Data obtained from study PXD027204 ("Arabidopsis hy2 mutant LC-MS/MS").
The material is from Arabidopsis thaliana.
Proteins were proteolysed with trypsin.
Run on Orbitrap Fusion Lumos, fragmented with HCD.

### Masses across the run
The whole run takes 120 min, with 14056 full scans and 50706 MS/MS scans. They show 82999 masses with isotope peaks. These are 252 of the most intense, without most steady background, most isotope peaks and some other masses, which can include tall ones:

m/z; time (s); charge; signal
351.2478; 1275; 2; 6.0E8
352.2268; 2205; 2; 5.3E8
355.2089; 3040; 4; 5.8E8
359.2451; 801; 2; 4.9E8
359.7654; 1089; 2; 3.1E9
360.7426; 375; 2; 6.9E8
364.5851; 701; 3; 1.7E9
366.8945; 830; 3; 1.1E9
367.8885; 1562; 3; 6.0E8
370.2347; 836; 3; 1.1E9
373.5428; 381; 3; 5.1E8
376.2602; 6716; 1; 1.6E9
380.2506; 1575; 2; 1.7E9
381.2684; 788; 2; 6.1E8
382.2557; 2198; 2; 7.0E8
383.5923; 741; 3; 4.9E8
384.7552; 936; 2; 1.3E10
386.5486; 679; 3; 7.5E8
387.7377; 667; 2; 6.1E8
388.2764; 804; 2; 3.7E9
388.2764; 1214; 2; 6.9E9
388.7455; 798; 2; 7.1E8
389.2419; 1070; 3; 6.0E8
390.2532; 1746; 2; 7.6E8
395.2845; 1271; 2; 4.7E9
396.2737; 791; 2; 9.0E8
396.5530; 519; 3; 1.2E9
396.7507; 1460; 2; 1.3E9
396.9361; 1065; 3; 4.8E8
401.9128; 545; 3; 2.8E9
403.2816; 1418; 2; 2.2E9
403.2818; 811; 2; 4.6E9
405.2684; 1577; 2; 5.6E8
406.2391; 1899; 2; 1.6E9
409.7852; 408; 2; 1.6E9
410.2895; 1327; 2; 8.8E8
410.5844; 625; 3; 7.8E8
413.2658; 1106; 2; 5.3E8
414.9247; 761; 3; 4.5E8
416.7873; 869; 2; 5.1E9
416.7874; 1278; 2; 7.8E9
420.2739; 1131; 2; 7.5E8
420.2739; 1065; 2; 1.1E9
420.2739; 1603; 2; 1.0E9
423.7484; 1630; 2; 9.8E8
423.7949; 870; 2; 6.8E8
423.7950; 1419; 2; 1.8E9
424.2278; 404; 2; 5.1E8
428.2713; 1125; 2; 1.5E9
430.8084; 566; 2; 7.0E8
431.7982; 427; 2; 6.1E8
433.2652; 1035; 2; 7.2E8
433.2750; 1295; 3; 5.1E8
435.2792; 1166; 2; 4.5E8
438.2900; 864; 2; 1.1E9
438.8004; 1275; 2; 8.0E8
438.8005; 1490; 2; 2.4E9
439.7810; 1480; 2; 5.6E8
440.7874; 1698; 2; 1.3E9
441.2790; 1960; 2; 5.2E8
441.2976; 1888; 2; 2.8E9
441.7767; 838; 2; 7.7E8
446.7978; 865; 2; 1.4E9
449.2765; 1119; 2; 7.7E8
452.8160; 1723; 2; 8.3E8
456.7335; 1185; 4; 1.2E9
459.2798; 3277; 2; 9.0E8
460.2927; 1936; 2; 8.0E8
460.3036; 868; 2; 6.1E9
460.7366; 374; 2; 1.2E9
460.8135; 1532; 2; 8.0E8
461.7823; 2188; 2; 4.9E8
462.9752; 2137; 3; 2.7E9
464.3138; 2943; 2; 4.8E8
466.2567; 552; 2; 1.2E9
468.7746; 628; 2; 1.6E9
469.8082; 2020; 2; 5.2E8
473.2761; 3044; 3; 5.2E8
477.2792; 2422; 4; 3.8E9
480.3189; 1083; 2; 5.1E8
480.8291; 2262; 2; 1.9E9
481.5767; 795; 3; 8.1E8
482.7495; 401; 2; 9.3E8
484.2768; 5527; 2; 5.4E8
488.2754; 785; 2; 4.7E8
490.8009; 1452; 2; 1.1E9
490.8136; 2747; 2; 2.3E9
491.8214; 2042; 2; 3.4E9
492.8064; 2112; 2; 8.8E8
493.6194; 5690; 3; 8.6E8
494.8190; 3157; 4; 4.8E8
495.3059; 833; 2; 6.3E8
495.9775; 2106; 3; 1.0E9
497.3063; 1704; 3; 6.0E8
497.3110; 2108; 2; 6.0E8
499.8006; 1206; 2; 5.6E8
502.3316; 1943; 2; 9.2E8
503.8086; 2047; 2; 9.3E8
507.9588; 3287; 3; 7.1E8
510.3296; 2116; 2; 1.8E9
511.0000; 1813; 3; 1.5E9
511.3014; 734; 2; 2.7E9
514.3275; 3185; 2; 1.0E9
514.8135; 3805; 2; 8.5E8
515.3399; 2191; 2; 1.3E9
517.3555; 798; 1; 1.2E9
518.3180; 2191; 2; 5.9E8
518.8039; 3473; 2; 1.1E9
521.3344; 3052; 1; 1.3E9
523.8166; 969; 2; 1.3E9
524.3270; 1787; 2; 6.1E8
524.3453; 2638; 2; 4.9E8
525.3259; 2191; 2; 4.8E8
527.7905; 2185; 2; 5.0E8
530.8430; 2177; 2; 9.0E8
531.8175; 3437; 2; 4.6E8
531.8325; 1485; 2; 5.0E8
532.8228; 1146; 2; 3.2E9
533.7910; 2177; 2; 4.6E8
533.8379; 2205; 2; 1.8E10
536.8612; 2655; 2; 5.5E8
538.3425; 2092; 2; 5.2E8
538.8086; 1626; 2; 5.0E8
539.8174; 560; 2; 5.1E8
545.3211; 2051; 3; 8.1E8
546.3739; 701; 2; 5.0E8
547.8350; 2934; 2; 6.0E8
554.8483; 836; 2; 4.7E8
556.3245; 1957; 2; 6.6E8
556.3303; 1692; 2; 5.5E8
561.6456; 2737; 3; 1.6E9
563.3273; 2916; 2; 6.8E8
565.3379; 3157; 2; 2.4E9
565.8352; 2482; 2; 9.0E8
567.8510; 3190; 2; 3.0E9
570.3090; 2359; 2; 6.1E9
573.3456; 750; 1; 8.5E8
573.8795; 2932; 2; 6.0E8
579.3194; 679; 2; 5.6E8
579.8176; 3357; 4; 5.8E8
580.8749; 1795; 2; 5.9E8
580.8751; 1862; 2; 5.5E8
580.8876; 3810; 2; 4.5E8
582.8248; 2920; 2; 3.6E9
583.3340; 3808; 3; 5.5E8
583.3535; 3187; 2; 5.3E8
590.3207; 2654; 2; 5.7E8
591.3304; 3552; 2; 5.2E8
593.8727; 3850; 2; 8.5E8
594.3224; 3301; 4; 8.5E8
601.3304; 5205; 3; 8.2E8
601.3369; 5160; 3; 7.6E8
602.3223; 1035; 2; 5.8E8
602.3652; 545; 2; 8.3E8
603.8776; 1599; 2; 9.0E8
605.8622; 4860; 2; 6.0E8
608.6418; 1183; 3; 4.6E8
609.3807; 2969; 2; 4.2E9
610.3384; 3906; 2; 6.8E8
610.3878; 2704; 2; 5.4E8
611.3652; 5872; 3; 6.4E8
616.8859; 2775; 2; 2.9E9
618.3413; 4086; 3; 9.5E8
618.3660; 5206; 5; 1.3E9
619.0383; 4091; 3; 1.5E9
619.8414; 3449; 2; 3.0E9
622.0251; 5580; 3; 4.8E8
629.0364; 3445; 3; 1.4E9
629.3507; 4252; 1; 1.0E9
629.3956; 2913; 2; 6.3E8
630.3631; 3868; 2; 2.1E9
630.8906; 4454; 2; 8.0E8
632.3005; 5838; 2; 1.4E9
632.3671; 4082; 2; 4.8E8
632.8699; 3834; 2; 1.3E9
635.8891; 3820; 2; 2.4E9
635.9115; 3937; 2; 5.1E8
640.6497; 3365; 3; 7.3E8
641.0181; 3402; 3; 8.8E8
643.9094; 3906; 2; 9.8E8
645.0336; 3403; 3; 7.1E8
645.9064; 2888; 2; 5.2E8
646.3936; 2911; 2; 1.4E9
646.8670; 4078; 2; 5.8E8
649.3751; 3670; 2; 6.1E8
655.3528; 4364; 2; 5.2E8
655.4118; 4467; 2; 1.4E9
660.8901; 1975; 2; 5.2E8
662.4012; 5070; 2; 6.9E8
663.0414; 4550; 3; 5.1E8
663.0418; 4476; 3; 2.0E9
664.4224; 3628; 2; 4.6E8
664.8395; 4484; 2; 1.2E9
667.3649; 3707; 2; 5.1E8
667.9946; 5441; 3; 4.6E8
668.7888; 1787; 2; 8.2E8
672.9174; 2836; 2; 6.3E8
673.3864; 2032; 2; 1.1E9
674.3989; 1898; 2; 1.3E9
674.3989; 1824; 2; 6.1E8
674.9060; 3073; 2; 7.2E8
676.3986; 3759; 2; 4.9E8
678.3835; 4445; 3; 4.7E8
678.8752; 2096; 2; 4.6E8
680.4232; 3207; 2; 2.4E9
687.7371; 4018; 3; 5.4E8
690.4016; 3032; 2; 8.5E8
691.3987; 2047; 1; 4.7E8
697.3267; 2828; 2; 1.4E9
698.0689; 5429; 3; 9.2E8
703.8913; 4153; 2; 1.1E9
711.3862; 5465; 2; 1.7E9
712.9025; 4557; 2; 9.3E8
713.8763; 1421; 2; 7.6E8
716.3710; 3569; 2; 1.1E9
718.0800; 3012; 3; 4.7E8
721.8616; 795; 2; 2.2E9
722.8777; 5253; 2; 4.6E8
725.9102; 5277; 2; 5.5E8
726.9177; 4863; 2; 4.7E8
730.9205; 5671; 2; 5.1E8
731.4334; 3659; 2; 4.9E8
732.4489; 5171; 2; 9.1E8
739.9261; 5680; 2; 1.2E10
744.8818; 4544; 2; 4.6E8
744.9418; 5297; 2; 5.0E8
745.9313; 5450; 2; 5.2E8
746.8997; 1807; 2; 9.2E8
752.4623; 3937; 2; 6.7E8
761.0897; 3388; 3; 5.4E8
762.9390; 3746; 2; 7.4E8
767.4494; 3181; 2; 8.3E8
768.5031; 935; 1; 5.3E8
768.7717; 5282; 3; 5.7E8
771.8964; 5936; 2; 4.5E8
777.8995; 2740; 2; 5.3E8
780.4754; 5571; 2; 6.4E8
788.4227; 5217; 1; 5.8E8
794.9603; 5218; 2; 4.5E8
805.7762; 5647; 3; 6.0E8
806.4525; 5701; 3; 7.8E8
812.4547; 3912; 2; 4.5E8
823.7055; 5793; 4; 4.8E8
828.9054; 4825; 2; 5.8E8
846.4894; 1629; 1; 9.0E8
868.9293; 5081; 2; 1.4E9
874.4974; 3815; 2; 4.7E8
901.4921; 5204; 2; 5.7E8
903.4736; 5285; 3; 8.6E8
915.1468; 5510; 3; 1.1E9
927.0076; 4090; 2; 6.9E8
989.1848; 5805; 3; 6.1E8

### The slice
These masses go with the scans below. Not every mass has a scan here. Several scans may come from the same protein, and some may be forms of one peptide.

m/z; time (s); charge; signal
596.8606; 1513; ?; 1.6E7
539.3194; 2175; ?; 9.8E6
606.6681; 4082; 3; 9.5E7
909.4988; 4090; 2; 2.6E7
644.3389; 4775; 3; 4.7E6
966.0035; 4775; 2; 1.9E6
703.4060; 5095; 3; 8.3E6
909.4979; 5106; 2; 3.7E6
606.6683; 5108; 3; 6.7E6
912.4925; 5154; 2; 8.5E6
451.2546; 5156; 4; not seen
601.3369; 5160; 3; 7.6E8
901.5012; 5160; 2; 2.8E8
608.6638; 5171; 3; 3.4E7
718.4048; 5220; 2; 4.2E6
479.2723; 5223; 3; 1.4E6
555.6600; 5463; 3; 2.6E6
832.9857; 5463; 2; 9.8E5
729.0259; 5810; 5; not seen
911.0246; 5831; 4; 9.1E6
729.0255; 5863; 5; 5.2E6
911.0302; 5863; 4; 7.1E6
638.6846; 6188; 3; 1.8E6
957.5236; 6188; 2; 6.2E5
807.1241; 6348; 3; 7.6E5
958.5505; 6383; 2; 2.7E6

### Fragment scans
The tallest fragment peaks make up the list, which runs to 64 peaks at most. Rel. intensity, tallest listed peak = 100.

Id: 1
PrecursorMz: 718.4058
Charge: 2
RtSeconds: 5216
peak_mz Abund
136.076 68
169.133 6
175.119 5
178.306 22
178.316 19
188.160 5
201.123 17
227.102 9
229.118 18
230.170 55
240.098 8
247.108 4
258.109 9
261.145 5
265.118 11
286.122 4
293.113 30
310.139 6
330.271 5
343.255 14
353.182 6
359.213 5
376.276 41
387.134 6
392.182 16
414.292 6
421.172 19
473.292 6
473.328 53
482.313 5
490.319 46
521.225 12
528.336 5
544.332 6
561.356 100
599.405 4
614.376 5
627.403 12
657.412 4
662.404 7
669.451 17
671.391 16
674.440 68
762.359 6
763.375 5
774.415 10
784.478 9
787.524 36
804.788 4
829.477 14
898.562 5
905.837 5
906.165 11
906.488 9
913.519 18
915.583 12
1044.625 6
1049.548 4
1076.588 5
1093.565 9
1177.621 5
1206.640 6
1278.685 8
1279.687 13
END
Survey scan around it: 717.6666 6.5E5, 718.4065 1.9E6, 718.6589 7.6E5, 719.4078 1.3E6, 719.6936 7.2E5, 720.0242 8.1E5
Peptide call: DLYEQLIANK[+229.1629]
Confidence: 0.99
Ions assigned:
  561.356 y3
  674.440 y4
  136.076 imm(Y)
  230.170 cleaved tag
  490.319 y2
  376.276 y1
  787.524 y5
  293.113 int. YE
  421.172 int. YEQ
  229.118 b2
  201.123 a2
  392.182 b3
  521.225 b4
  915.583 y6
  265.118 int. YE-CO
  258.109 int. EQ
  240.098 int. EQ-H2O
  1044.625 y7
  544.332 y3-NH3
  473.292 y2-NH3
  898.562 y6-NH3
  657.412 y4-NH3

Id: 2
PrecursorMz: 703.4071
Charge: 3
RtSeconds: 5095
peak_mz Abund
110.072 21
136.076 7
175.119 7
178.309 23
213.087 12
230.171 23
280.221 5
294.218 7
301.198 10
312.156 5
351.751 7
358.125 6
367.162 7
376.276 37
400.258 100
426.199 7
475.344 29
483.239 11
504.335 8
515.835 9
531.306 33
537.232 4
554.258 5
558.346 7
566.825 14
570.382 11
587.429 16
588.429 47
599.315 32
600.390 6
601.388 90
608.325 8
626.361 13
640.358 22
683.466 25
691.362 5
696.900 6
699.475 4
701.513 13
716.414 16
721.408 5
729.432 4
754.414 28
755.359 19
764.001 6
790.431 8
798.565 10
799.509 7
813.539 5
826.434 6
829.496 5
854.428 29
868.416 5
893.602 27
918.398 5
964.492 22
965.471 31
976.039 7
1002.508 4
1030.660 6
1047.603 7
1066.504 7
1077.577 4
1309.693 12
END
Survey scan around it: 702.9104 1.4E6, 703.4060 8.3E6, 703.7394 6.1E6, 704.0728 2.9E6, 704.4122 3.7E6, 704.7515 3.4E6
Peptide call: [+229.1629]-K[+229.1629]PDFDAFIDPQK[+229.1629]
Confidence: 0.99
Ions assigned:
  400.258 b3++
  601.388 y3
  376.276 y1
  531.306 b5++
  754.414 b9++
  230.171 cleaved tag
  640.358 b7++
  587.429 b1
  716.414 y4
  566.825 b6++
  1309.693 y9
  213.087 int. PD
  301.198 y3++
  504.335 y2
  294.218 b1++
  1047.603 y7
  799.509 b3
  696.900 b8++
  829.496 y5

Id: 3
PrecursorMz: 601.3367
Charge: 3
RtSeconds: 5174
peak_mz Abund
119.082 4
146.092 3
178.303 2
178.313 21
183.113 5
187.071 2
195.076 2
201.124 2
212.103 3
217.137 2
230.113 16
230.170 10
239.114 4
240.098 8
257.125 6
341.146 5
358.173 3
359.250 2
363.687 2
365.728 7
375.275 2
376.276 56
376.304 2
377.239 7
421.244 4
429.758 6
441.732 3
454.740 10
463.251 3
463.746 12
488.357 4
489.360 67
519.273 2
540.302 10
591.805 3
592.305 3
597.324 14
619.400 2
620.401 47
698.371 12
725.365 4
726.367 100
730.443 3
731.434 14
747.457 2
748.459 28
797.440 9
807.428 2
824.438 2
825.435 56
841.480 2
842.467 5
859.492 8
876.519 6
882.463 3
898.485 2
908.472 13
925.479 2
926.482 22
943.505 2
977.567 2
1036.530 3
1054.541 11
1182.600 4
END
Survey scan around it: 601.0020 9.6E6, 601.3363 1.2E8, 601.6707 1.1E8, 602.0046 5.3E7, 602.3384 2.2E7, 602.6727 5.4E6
Peptide call: [+229.1629]-FYGEVTQQMLK[+229.1629]
Confidence: 0.99
Ions assigned:
  726.367 b4
  489.360 y2
  825.435 b5
  376.276 y1
  620.401 y3
  748.459 y4
  926.482 b6
  230.113 int. TQ
  597.324 b3
  731.434 y4-NH3
  908.472 b6-H2O
  698.371 a4
  1054.541 b7
  540.302 b2
  230.170 cleaved tag
  797.440 a5
  859.492 y5-NH3
  377.239 b1
  876.519 y5
  257.125 int. QQ
  183.113 int. VT-H2O
  1182.600 b8
  1036.530 b7-H2O
  212.103 int. TQ-H2O
  358.173 int. TQQ
  807.428 b5-H2O
  201.124 int. VT
  187.071 int. GE
  359.250 y1-NH3
  898.485 a6
  977.567 y6

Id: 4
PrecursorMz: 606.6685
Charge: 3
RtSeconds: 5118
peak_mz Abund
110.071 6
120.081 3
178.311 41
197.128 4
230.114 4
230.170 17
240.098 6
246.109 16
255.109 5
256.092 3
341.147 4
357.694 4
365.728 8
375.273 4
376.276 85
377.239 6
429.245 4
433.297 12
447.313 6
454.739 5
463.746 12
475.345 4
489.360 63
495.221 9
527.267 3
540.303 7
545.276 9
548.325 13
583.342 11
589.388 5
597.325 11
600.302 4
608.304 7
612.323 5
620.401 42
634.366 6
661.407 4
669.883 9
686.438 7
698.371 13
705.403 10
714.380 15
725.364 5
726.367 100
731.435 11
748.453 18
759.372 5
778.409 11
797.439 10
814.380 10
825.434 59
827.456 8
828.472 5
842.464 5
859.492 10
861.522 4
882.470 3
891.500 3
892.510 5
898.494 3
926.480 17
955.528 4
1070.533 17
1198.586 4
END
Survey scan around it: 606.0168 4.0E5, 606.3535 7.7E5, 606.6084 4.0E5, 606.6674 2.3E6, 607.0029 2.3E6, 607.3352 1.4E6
Compared with scan 3, this peptide measures about 16.00 Da heavier. The peaks in common include scan 3's b1, b2, b3, b4, b5, b6, y1 and y2. Moved by the same mass: scan 3's y5 to 892.510.
Peptide call: [+229.1629]-FYGEVTQQM[+15.9949]LK[+229.1629]
Confidence: 0.99
Ions assigned:
  726.367 b4
  376.276 y1
  489.360 y2
  825.434 b5
  230.170 cleaved tag
  926.480 b6
  698.371 a4
  597.325 b3
  797.439 a5
  540.303 b2
  377.239 b1
  892.510 y5
  230.114 int. TQ
  120.081 imm(F)
  898.494 a6

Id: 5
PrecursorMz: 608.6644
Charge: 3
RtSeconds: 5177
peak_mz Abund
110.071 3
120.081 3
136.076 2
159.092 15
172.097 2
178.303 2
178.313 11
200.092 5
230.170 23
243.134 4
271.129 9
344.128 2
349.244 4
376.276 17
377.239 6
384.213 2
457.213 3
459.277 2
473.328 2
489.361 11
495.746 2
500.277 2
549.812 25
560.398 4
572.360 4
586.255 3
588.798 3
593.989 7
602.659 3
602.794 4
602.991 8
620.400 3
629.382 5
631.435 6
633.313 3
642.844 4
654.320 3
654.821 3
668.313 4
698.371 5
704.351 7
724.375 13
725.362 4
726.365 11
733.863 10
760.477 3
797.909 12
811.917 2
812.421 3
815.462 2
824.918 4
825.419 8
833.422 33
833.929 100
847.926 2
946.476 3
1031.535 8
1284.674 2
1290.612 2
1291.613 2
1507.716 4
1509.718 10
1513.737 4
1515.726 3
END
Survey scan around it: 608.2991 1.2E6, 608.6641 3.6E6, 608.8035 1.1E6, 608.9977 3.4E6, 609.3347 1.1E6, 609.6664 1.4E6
Peptide call: not identified

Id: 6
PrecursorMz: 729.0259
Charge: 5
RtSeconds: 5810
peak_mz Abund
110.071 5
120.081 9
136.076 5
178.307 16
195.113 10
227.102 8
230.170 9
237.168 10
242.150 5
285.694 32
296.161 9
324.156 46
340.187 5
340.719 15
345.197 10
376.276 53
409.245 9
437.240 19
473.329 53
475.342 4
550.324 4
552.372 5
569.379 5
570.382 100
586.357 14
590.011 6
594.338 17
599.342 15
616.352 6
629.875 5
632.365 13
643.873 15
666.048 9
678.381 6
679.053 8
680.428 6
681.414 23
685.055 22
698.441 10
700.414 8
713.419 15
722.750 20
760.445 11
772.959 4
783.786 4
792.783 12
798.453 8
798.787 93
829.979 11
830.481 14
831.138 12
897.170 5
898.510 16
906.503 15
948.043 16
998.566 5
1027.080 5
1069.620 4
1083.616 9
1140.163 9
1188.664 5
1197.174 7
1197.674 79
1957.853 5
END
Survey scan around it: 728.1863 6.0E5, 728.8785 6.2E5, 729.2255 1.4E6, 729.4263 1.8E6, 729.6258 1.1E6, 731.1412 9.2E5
Peptide call: [+229.1629]-N[+0.9840]GIAVEK[+229.1629]PIYNHVTGLLDPPELIQPPK[+229.1629]
Confidence: 0.98
Ions assigned:
  570.382 y3
  798.787 b18+++
  1197.674 b18++
  473.329 y2
  376.276 y1
  324.156 int. PPE
  285.694 y3++
  681.414 y4-NH3
  685.055 b15+++
  722.750 b16+++
  437.240 int. PPEL
  898.510 b12++
  948.043 b13++
  906.503 b21+++
  599.342 b12+++
  830.481 b11++ isotope
  586.357 b7++
  632.365 b13+++
  831.138 b19+++
  829.979 b11++
  760.445 b17+++
  345.197 b1
  237.168 y2++
  698.441 y4
  195.113 int. PP
  666.048 b14+++
  1083.616 b16++
  230.170 cleaved tag
  1140.163 b17++
  227.102 int. PE
  678.381 int. PPELIQ
  680.428 y4-H2O
  1027.080 b15++
  242.150 int. IQ
  340.187 int. PEL
  998.566 b14++
  110.071 imm(H)
  1188.664 b18-H2O++
  552.372 y3-H2O
  136.076 imm(Y)
  550.324 int. PPELI
  772.959 b10++

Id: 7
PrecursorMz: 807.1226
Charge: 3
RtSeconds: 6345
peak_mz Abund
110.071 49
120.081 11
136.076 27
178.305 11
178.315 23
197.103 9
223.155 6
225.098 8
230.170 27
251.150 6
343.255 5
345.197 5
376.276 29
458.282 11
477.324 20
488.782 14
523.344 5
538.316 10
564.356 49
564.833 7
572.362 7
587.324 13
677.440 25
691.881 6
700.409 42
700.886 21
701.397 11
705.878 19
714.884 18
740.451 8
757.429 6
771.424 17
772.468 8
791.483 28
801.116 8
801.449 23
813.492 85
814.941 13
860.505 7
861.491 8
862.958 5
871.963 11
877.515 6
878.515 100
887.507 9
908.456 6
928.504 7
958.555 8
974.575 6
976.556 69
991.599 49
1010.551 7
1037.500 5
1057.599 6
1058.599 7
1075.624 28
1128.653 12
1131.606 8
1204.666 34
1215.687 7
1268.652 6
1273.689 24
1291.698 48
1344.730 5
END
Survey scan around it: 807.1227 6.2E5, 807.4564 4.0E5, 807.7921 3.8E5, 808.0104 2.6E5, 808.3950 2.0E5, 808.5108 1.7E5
Peptide call: [+229.1629]-LDELIYVESHLSNLSTK[+229.1629]
Confidence: 0.99
Ions assigned:
  878.515 y6
  813.492 b5
  976.556 b6
  564.356 y3
  110.071 imm(H)
  991.599 y7
  1291.698 b9
  700.409 b4
  1204.666 b8
  376.276 y1
  791.483 y5
  1075.624 b7
  230.170 cleaved tag
  136.076 imm(Y)
  677.440 y4
  1273.689 b9-H2O
  801.449 prec-NH3+++
  477.324 y2
  705.878 b10-H2O++
  714.884 b10++
  771.424 b11++
  587.324 b3
  814.941 b12++
  1128.653 y8
  458.282 b2
  871.963 b13++
  197.103 int. SH-CO
  225.098 int. SH
  801.116 prec-H2O+++
  861.491 y6-NH3
  564.833 y8++
  860.505 y6-H2O
  928.504 b14++
  1215.687 y9
  974.575 y7-NH3
  251.150 int. HL
  223.155 int. HL-CO
  862.958 b13-H2O++
  343.255 b1
  1344.730 y10

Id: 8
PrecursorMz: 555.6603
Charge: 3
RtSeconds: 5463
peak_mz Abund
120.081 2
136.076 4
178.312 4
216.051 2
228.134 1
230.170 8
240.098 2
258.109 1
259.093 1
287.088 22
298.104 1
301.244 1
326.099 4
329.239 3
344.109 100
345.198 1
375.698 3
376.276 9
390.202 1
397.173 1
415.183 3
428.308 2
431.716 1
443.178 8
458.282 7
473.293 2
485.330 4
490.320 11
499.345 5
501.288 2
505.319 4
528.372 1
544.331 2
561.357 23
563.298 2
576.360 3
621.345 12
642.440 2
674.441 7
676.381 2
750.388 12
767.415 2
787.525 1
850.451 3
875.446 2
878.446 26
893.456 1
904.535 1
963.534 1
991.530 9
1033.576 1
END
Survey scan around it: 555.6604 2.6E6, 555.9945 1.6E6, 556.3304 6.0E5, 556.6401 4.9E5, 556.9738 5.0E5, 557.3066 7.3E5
Relative to scan 1, the neutral mass is about 229.16 Da heavier. Shared peaks include that scan's y1, y2, y3, y4 and y5. Shifted by that mass: that scan's b2 to 458.282, b3 to 621.345, b4 to 750.388.
Peptide call: [+229.1629]-DLYEQLIANK[+229.1629]
Confidence: 0.99
Ions assigned:
  878.446 b5
  561.357 y3
  621.345 b3
  750.388 b4
  490.320 y2
  991.530 b6
  376.276 y1
  230.170 cleaved tag
  674.441 y4
  458.282 b2
  136.076 imm(Y)
  850.451 a5
  473.293 y2-NH3
  544.331 y3-NH3
  345.198 b1
  963.534 a6
  787.525 y5

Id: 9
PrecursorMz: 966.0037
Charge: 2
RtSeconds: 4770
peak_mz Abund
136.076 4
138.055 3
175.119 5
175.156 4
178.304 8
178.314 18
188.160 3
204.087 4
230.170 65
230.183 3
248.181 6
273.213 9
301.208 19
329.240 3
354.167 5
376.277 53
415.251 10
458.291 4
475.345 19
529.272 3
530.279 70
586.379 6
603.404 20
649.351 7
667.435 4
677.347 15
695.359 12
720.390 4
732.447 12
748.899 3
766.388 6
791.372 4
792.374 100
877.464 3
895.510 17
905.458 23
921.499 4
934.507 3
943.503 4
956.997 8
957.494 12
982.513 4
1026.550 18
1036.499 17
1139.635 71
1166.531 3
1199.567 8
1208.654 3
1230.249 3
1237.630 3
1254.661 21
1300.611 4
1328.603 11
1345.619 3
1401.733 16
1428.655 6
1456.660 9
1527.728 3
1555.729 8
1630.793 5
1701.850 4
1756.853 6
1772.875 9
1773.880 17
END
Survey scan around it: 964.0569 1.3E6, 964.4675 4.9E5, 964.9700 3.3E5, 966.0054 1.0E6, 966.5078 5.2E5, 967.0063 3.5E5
Peptide call: [+229.1629]-ANDFDLMYEQVK[+229.1629]
Confidence: 0.99
Ions assigned:
  792.374 b5
  1139.635 y7
  530.279 b3
  230.170 cleaved tag
  376.277 y1
  905.458 b6
  1254.661 y8
  603.404 y3
  301.208 b1
  475.345 y2
  1026.550 y6
  895.510 y5
  1036.499 b7
  1401.733 y9
  677.347 b4
  732.447 y4
  957.494 prec-NH3++
  1328.603 b9
  415.251 b2
  273.213 a1
  1456.660 b10
  956.997 prec-H2O++
  1199.567 b8
  1555.729 b11
  649.351 a4
  586.379 y3-NH3
  1630.793 y11
  136.076 imm(Y)
  1300.611 a9
  1527.728 a11
  1237.630 y8-NH3
  877.464 a6

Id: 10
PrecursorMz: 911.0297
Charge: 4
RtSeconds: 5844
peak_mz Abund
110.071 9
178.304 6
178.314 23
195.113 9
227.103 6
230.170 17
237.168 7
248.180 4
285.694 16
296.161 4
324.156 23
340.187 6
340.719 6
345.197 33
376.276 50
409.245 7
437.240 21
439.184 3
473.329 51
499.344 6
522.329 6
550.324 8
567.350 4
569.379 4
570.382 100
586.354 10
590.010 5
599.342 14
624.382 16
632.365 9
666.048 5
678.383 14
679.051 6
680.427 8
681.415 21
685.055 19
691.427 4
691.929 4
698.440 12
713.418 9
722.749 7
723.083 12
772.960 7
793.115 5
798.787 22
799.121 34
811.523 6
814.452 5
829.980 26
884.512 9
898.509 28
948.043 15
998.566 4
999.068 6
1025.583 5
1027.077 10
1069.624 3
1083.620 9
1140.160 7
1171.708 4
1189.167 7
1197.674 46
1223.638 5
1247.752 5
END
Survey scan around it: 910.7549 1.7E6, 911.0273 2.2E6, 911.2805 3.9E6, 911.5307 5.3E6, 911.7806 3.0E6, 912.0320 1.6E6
The same neutral mass as scan 6, in a different charge state. Recurring here: that scan's b18++, b18+++, y1, y2, y2++, y3, y3++ and y4.
Peptide call: [+229.1629]-N[+0.9840]GIAVEK[+229.1629]PIYNHVTGLLDPPELIQPPK[+229.1629]
Confidence: 0.99
Ions assigned:
  570.382 y3
  473.329 y2
  376.276 y1
  1197.674 b18++
  799.121 b18+++ isotope
  345.197 b1
  898.509 b12++
  829.980 b11++
  324.156 int. PPE
  798.787 b18+++
  681.415 y4-NH3
  437.240 int. PPEL
  685.055 b15+++
  230.170 cleaved tag
  624.382 y9++
  285.694 y3++
  948.043 b13++
  599.342 b12+++
  678.383 int. PPELIQ
  723.083 b16+++ isotope
  698.440 y4
  586.354 b7++
  1027.077 b15++
  195.113 int. PP
  110.071 imm(H)
  1083.620 b16++
  632.365 b13+++
  680.427 y4-H2O
  550.324 int. PPELI
  1189.167 b18-NH3++
  1140.160 b17++
  722.749 b16+++
  237.168 y2++
  772.960 b10++
  999.068 b14++ isotope
  227.103 int. PE
  340.187 int. PEL
  811.523 y5
  666.048 b14+++
  1247.752 y9
  814.452 b6
  691.929 b9++ isotope
  1171.708 b7
  691.427 b9++
  998.566 b14++
  439.184 int. DPPE

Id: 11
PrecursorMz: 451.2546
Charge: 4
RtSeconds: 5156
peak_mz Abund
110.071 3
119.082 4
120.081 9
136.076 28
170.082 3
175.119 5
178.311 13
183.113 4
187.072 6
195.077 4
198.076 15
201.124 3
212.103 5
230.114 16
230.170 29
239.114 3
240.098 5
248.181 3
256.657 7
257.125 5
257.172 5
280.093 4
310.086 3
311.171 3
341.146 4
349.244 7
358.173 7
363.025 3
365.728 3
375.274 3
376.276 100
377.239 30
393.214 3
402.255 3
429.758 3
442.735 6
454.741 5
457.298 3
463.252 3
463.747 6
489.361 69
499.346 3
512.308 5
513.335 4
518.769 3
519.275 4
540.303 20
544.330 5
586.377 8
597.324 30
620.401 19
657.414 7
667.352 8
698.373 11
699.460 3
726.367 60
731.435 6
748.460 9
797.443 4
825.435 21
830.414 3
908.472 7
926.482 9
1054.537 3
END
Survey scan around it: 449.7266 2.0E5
The same neutral mass as scan 3, at another charge and at about the same time. Shared peaks include scan 3's b4, b5, b6, b7, y1, y2, y3 and y4.
Peptide call: [+229.1629]-FYGEVTQQMLK[+229.1629]
Confidence: 0.99
Ions assigned:
  376.276 y1
  489.361 y2
  726.367 b4
  597.324 b3
  377.239 b1
  230.170 cleaved tag
  136.076 imm(Y)
  825.435 b5
  540.303 b2
  620.401 y3
  230.114 int. TQ
  698.373 a4
  120.081 imm(F)
  926.482 b6
  748.460 y4
  908.472 b6-H2O
  358.173 int. TQQ
  349.244 a1
  187.072 int. GE
  731.435 y4-NH3
  257.125 int. QQ
  212.103 int. TQ-H2O
  512.308 a2
  183.113 int. VT-H2O
  797.443 a5
  1054.537 b7
  201.124 int. VT

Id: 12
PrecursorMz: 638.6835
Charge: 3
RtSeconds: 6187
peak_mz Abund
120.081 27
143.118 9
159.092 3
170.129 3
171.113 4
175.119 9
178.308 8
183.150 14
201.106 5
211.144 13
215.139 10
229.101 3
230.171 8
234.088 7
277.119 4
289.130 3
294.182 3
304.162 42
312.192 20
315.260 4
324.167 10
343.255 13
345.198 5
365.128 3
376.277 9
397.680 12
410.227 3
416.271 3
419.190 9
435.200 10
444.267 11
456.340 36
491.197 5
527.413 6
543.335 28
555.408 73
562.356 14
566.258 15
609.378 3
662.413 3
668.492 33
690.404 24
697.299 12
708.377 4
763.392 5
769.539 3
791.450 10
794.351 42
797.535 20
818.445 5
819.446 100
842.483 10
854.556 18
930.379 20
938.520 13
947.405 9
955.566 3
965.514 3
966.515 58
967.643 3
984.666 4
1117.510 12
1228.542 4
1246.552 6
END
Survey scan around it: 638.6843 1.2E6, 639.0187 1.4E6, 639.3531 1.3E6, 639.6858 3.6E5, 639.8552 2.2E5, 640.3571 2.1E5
Peptide call: [+229.1629]-ILVIEGLH[+15.9949]PMFDER
Confidence: 0.99
Ions assigned:
  555.408 b3
  794.351 y6
  304.162 y2
  456.340 b2
  668.492 b4
  120.081 imm(F)
  930.379 y7-NH3
  797.535 b5
  854.556 b6
  566.258 y4
  343.255 b1
  397.680 y6++
  697.299 y5
  1117.510 y9
  324.167 int. GLH[+15.9949]
  947.405 y7
  419.190 y3
  175.119 y1
  143.118 int. GL-CO
  230.171 cleaved tag
  527.413 a3
  1246.552 y10
  201.106 int. PM-CO
  491.197 int. PMFD
  171.113 int. GL
  315.260 a1
  1228.542 y10-H2O
  229.101 int. PM
  769.539 a5
  967.643 b7
  609.378 b9++

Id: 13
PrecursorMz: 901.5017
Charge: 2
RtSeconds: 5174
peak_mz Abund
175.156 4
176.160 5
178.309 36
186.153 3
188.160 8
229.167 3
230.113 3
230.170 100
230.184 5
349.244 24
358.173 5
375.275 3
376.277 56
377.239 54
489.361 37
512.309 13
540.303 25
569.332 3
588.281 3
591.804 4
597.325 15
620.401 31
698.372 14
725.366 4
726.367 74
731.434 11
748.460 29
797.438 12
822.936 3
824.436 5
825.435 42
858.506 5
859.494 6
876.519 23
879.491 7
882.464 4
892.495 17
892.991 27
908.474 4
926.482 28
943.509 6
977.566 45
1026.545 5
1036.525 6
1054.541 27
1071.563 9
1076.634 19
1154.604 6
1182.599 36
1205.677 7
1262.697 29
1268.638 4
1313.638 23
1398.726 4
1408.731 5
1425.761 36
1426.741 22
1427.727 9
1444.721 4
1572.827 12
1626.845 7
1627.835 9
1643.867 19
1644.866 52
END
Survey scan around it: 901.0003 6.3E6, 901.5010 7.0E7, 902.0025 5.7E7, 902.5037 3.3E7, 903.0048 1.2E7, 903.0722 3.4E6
Same neutral mass as scan 11, at another charge and at about the same time. Recurring here: scan 11's b4, b5, b6, b7, y1, y2, y3 and y4.
Peptide call: [+229.1629]-FYGEVTQQMLK[+229.1629]
Confidence: 0.99
Ions assigned:
  230.170 cleaved tag
  726.367 b4
  376.277 y1
  377.239 b1
  977.566 y6
  825.435 b5
  489.361 y2
  1425.761 y10
  1182.599 b8
  620.401 y3
  748.460 y4
  1262.697 y9
  926.482 b6
  892.991 prec-NH3++
  1054.541 b7
  540.303 b2
  349.244 a1
  876.519 y5
  1313.638 b9
  1076.634 y7
  892.495 prec-H2O++
  597.325 b3
  698.372 a4
  512.309 a2
  797.438 a5
  731.434 y4-NH3
  1205.677 y8
  1154.604 a8
  1036.525 b7-H2O
  859.494 y5-NH3
  358.173 int. TQQ
  1026.545 a7
  908.474 b6-H2O
  569.332 a3
  230.113 int. TQ

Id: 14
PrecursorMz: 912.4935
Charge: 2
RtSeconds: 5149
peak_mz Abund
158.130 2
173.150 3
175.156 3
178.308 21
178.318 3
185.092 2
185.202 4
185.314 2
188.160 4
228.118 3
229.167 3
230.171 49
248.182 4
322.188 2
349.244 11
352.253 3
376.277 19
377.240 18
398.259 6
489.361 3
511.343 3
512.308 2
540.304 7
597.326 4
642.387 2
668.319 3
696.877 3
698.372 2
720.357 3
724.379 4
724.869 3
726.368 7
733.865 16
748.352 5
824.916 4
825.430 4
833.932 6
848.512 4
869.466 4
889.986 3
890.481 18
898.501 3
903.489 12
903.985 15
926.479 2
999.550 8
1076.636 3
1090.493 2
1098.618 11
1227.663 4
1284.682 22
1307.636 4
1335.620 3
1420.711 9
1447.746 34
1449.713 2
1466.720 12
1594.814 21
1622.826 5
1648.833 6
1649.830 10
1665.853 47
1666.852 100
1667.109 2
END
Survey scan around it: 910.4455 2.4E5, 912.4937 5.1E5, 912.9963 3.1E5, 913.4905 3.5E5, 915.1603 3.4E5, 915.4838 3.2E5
Peptide call: no peptide assigned

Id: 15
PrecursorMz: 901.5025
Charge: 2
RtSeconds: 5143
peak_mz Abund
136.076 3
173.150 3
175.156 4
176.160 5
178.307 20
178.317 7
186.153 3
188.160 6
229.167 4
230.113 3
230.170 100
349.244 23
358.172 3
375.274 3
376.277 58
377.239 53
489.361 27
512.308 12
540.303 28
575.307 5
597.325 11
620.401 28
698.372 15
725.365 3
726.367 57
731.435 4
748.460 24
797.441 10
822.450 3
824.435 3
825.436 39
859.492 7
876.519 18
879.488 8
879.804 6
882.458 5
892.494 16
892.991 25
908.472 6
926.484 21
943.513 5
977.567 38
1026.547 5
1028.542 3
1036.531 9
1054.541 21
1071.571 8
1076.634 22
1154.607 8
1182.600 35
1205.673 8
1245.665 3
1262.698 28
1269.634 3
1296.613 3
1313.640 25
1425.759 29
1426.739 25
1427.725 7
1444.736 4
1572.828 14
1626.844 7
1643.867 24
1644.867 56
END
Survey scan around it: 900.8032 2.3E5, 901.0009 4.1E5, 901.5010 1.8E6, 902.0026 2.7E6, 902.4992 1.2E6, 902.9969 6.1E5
Same neutral mass as scan 11, in a different charge state and at about the same time. Recurring here: that scan's b4, b5, b6, b7, y1, y2, y3 and y4.
Peptide call: [+229.1629]-FYGEVTQQMLK[+229.1629]
Confidence: 0.99
Ions assigned:
  230.170 cleaved tag
  376.277 y1
  726.367 b4
  377.239 b1
  825.436 b5
  977.567 y6
  1182.600 b8
  1425.759 y10
  540.303 b2
  1262.698 y9
  620.401 y3
  489.361 y2
  1426.739 b10
  1313.640 b9
  892.991 prec-NH3++
  748.460 y4
  349.244 a1
  1076.634 y7
  1054.541 b7
  926.484 b6
  876.519 y5
  892.494 prec-H2O++
  698.372 a4
  512.308 a2
  597.325 b3
  797.441 a5
  1036.531 b7-H2O
  1205.673 y8
  1154.607 a8
  859.492 y5-NH3
  908.472 b6-H2O
  1026.547 a7
  731.435 y4-NH3
  1245.665 y9-NH3
  358.172 int. TQQ
  230.113 int. TQ
  136.076 imm(Y)
  1296.613 b9-NH3

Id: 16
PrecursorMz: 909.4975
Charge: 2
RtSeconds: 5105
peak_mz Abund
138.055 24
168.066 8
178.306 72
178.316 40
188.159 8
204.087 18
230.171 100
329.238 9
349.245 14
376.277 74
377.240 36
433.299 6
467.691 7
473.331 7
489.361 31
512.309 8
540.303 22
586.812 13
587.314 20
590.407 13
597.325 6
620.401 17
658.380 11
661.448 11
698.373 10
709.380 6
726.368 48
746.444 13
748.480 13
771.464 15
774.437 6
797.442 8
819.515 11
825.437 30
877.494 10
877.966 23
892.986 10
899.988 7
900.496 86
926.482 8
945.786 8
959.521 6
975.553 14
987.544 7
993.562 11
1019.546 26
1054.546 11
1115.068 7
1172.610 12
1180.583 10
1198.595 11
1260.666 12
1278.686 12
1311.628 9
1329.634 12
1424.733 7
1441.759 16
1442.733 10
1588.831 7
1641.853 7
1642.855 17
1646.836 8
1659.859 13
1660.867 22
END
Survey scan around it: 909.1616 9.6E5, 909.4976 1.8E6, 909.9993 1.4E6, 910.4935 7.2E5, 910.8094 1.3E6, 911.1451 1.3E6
The same neutral mass as scan 4, in a different charge state and at about the same time. Shared peaks include scan 4's b1, b2, b3, b4, b5, b6, y1 and y2.
Peptide call: [+229.1629]-FYGEVTQQM[+15.9949]LK[+229.1629]
Confidence: 0.99
Ions assigned:
  230.171 cleaved tag
  900.496 prec-H2O++
  376.277 y1
  726.368 b4
  377.240 b1
  489.361 y2
  825.437 b5
  540.303 b2
  1441.759 y10
  975.553 y6-H2O
  349.245 a1
  746.444 y4-H2O
  1278.686 y9
  1329.634 b9
  993.562 y6
  1054.546 b7
  877.494 prec-CH4SO++
  698.373 a4
  1442.733 b10
  1311.628 b9-H2O
  926.482 b6
  797.442 a5
  512.309 a2
  597.325 b3

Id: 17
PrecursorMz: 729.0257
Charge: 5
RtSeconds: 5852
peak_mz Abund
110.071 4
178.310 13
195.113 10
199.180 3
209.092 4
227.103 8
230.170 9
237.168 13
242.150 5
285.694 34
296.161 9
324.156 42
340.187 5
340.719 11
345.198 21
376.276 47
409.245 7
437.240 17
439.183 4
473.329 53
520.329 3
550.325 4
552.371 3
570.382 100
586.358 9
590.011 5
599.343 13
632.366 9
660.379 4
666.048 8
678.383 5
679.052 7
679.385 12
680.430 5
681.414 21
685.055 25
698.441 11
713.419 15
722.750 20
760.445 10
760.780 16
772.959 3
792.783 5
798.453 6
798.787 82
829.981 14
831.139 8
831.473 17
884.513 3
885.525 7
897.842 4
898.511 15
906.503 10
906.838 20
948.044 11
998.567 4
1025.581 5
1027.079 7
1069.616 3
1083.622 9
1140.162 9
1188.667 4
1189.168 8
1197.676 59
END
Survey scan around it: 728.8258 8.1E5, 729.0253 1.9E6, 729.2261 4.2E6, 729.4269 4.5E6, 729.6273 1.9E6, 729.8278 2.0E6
The same precursor as scan 6. The peaks in common include that scan's b19+++, b21+++, y1, y2, y2++, y3, y3++ and y4.
Peptide call: [+229.1629]-N[+0.9840]GIAVEK[+229.1629]PIYNHVTGLLDPPELIQPPK[+229.1629]
Confidence: 0.98
Ions assigned:
  570.382 y3
  798.787 b18+++
  1197.676 b18++
  473.329 y2
  376.276 y1
  324.156 int. PPE
  285.694 y3++
  685.055 b15+++
  345.198 b1
  681.414 y4-NH3
  906.838 b21+++ isotope
  722.750 b16+++
  437.240 int. PPEL
  831.473 b19+++ isotope
  760.780 b17+++ isotope
  898.511 b12++
  829.981 b11++
  599.343 b12+++
  237.168 y2++
  698.441 y4
  948.044 b13++
  195.113 int. PP
  760.445 b17+++
  906.503 b21+++
  586.358 b7++
  632.366 b13+++
  1140.162 b17++
  1083.622 b16++
  230.170 cleaved tag
  831.139 b19+++
  227.103 int. PE
  666.048 b14+++
  1189.168 b18-NH3++
  1027.079 b15++
  242.150 int. IQ
  340.187 int. PEL
  678.383 int. PPELIQ
  680.430 y4-H2O
  1188.667 b18-H2O++
  998.567 b14++
  209.092 int. PE-H2O
  550.325 int. PPELI
  439.183 int. DPPE
  110.071 imm(H)
  552.371 y3-H2O
  772.959 b10++

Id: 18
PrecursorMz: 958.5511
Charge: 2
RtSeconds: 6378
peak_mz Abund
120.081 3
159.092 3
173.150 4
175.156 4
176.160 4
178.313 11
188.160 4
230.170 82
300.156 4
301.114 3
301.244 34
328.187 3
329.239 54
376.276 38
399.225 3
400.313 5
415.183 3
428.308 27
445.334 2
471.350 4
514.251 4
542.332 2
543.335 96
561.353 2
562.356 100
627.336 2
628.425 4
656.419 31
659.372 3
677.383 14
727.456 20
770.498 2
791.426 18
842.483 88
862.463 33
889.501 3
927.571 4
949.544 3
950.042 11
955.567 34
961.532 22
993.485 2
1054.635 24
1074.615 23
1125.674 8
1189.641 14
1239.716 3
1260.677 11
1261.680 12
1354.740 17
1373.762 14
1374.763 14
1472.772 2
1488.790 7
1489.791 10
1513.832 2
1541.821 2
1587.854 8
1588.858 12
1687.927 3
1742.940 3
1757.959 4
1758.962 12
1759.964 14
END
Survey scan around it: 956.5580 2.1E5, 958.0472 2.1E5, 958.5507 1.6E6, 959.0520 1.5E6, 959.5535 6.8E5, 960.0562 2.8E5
Peptide call: not identified

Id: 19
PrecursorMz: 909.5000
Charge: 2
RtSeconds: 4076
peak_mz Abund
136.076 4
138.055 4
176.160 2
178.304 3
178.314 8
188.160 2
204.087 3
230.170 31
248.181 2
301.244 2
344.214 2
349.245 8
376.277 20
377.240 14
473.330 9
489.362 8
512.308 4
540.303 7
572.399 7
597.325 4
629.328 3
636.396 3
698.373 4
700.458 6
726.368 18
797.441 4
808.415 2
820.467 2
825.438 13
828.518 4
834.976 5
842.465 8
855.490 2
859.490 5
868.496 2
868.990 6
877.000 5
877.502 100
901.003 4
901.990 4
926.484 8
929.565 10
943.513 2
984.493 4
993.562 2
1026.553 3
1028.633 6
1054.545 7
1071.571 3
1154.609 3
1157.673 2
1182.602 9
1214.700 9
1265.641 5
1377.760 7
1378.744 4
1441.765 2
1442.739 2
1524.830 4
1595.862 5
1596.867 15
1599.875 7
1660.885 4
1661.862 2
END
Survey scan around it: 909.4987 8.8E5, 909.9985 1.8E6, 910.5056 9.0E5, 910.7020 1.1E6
The same neutral mass as scan 4, in a different charge state, but 17 min earlier. The peaks in common include scan 4's b1, b2, b3, b4, b5, b6, y1 and y2.
Peptide call: [+229.1629]-FYGEVTQQM[+15.9949]LK[+229.1629]
Confidence: 0.99
Ions assigned:
  877.502 prec-CH4SO++
  230.170 cleaved tag
  376.277 y1
  726.368 b4
  377.240 b1
  825.438 b5
  929.565 y6-CH4SO
  1182.602 b8
  1214.700 y9-CH4SO
  926.484 b6
  489.362 y2
  349.245 a1
  572.399 y3-CH4SO
  1377.760 y10-CH4SO
  540.303 b2
  1054.545 b7
  1028.633 y7-CH4SO
  700.458 y4-CH4SO
  1265.641 b9-CH4SO
  512.308 a2
  698.373 a4
  597.325 b3
  797.441 a5
  136.076 imm(Y)
  828.518 y5-CH4SO
  1154.609 a8
  636.396 y3
  1026.553 a7
  993.562 y6
  1157.673 y8-CH4SO
  1441.765 y10

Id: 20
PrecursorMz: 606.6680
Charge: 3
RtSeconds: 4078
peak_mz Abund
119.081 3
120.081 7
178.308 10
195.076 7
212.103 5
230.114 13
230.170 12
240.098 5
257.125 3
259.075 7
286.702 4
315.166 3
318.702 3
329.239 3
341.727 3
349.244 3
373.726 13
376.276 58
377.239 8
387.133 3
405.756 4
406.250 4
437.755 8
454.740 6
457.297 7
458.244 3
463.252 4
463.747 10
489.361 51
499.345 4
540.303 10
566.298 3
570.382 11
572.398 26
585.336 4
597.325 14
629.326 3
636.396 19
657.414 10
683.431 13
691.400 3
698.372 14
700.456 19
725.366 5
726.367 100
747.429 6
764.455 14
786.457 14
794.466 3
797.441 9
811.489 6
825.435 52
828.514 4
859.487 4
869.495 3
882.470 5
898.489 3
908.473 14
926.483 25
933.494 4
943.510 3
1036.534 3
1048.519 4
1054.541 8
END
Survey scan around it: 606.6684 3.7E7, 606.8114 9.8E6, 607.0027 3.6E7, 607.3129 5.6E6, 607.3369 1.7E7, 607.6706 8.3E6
The same precursor as scan 4, but 17 min earlier. Recurring here: scan 4's b1, b2, b3, b4, b5, b6, y1 and y2.
Peptide call: [+229.1629]-FYGEVTQQM[+15.9949]LK[+229.1629]
Confidence: 0.99
Ions assigned:
  726.367 b4
  376.276 y1
  825.435 b5
  489.361 y2
  572.398 y3-CH4SO
  926.483 b6
  700.456 y4-CH4SO
  636.396 y3
  764.455 y4
  597.325 b3
  908.473 b6-H2O
  698.372 a4
  230.114 int. TQ
  230.170 cleaved tag
  540.303 b2
  797.441 a5
  1054.541 b7
  377.239 b1
  120.081 imm(F)
  747.429 y4-NH3
  212.103 int. TQ-H2O
  286.702 y3-CH4SO++
  585.336 prec-CH4SO+++
  828.514 y5-CH4SO
  1036.534 b7-H2O
  257.125 int. QQ
  898.489 a6
  349.244 a1
  318.702 y3++

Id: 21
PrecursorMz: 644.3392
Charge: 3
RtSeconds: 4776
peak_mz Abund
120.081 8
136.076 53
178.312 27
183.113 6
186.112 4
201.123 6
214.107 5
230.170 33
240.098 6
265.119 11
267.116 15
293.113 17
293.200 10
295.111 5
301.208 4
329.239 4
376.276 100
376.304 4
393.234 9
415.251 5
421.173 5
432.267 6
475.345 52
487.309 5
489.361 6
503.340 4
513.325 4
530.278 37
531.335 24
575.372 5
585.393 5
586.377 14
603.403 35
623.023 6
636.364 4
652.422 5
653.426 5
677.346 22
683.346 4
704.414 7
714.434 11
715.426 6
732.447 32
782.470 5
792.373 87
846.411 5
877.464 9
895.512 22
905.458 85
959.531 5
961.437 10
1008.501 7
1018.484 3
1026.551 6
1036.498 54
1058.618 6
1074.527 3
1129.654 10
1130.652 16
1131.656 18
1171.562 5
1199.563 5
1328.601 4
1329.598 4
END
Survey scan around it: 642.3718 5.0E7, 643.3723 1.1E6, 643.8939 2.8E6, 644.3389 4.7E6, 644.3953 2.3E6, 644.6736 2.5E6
The same neutral mass as scan 9, in a different charge state and at about the same time. Recurring here: scan 9's b8, b9, y1, y2, y3, y4, y5 and y6.
Peptide call: [+229.1629]-ANDFDLMYEQVK[+229.1629]
Confidence: 0.99
Ions assigned:
  376.276 y1
  792.373 b5
  905.458 b6
  1036.498 b7
  136.076 imm(Y)
  475.345 y2
  530.278 b3
  603.403 y3
  230.170 cleaved tag
  732.447 y4
  677.346 b4
  895.512 y5
  293.113 int. YE
  267.116 int. MY-CO
  586.377 y3-NH3
  714.434 y4-H2O
  265.119 int. YE-CO
  877.464 a6
  120.081 imm(F)
  1008.501 a7
  715.426 y4-NH3
  1026.551 y6
  1199.563 b8
  415.251 b2
  1171.562 a8
  585.393 y3-H2O
  295.111 int. MY
  421.173 int. YEQ
  301.208 b1
  1329.598 b9 isotope
  1328.601 b9
  1018.484 b7-H2O

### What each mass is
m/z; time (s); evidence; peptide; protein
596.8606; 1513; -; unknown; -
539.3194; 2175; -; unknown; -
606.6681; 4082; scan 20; [+229.1629]-FYGEVTQQM[+15.9949]LK[+229.1629]; At1g32060
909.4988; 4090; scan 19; [+229.1629]-FYGEVTQQM[+15.9949]LK[+229.1629]; At1g32060
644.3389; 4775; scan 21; [+229.1629]-ANDFDLMYEQVK[+229.1629]; At1g32060
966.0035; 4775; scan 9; [+229.1629]-ANDFDLMYEQVK[+229.1629]; At1g32060
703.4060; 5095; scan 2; [+229.1629]-K[+229.1629]PDFDAFIDPQK[+229.1629]; At1g32060
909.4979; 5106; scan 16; [+229.1629]-FYGEVTQQM[+15.9949]LK[+229.1629]; At1g32060
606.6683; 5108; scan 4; [+229.1629]-FYGEVTQQM[+15.9949]LK[+229.1629]; At1g32060
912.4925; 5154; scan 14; unknown; -
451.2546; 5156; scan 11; [+229.1629]-FYGEVTQQMLK[+229.1629]; At1g32060
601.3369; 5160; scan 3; [+229.1629]-FYGEVTQQMLK[+229.1629]; At1g32060
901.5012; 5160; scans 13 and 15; [+229.1629]-FYGEVTQQMLK[+229.1629]; At1g32060
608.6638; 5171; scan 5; unknown; -
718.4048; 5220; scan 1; DLYEQLIANK[+229.1629]; At1g32060
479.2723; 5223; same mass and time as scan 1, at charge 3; DLYEQLIANK[+229.1629]; At1g32060
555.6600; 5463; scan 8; [+229.1629]-DLYEQLIANK[+229.1629]; At1g32060
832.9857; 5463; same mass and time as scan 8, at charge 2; [+229.1629]-DLYEQLIANK[+229.1629]; At1g32060
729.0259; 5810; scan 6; [+229.1629]-N[+0.9840]GIAVEK[+229.1629]PIYNHVTGLLDPPELIQPPK[+229.1629]; At1g32060
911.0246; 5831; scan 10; [+229.1629]-N[+0.9840]GIAVEK[+229.1629]PIYNHVTGLLDPPELIQPPK[+229.1629]; At1g32060
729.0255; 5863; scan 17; [+229.1629]-N[+0.9840]GIAVEK[+229.1629]PIYNHVTGLLDPPELIQPPK[+229.1629]; At1g32060
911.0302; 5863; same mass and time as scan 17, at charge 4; [+229.1629]-N[+0.9840]GIAVEK[+229.1629]PIYNHVTGLLDPPELIQPPK[+229.1629]; At1g32060
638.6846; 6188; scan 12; [+229.1629]-ILVIEGLH[+15.9949]PMFDER; At1g32060
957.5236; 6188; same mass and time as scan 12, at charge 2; [+229.1629]-ILVIEGLH[+15.9949]PMFDER; At1g32060
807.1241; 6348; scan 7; [+229.1629]-LDELIYVESHLSNLSTK[+229.1629]; At1g32060
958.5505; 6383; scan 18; unknown; -

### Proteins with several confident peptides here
- Scans 1, 2, 3, 4, 6, 7, 8, 9, 10, 11, 12, 13, 15, 16, 17, 19, 20 and 21: 7 peptides of Phosphoribulokinase, chloroplastic (At1g32060, P25697). These scans cover residues 124-135, 139-179, 224-235, 326-353 and 377-386 of its 395 residues.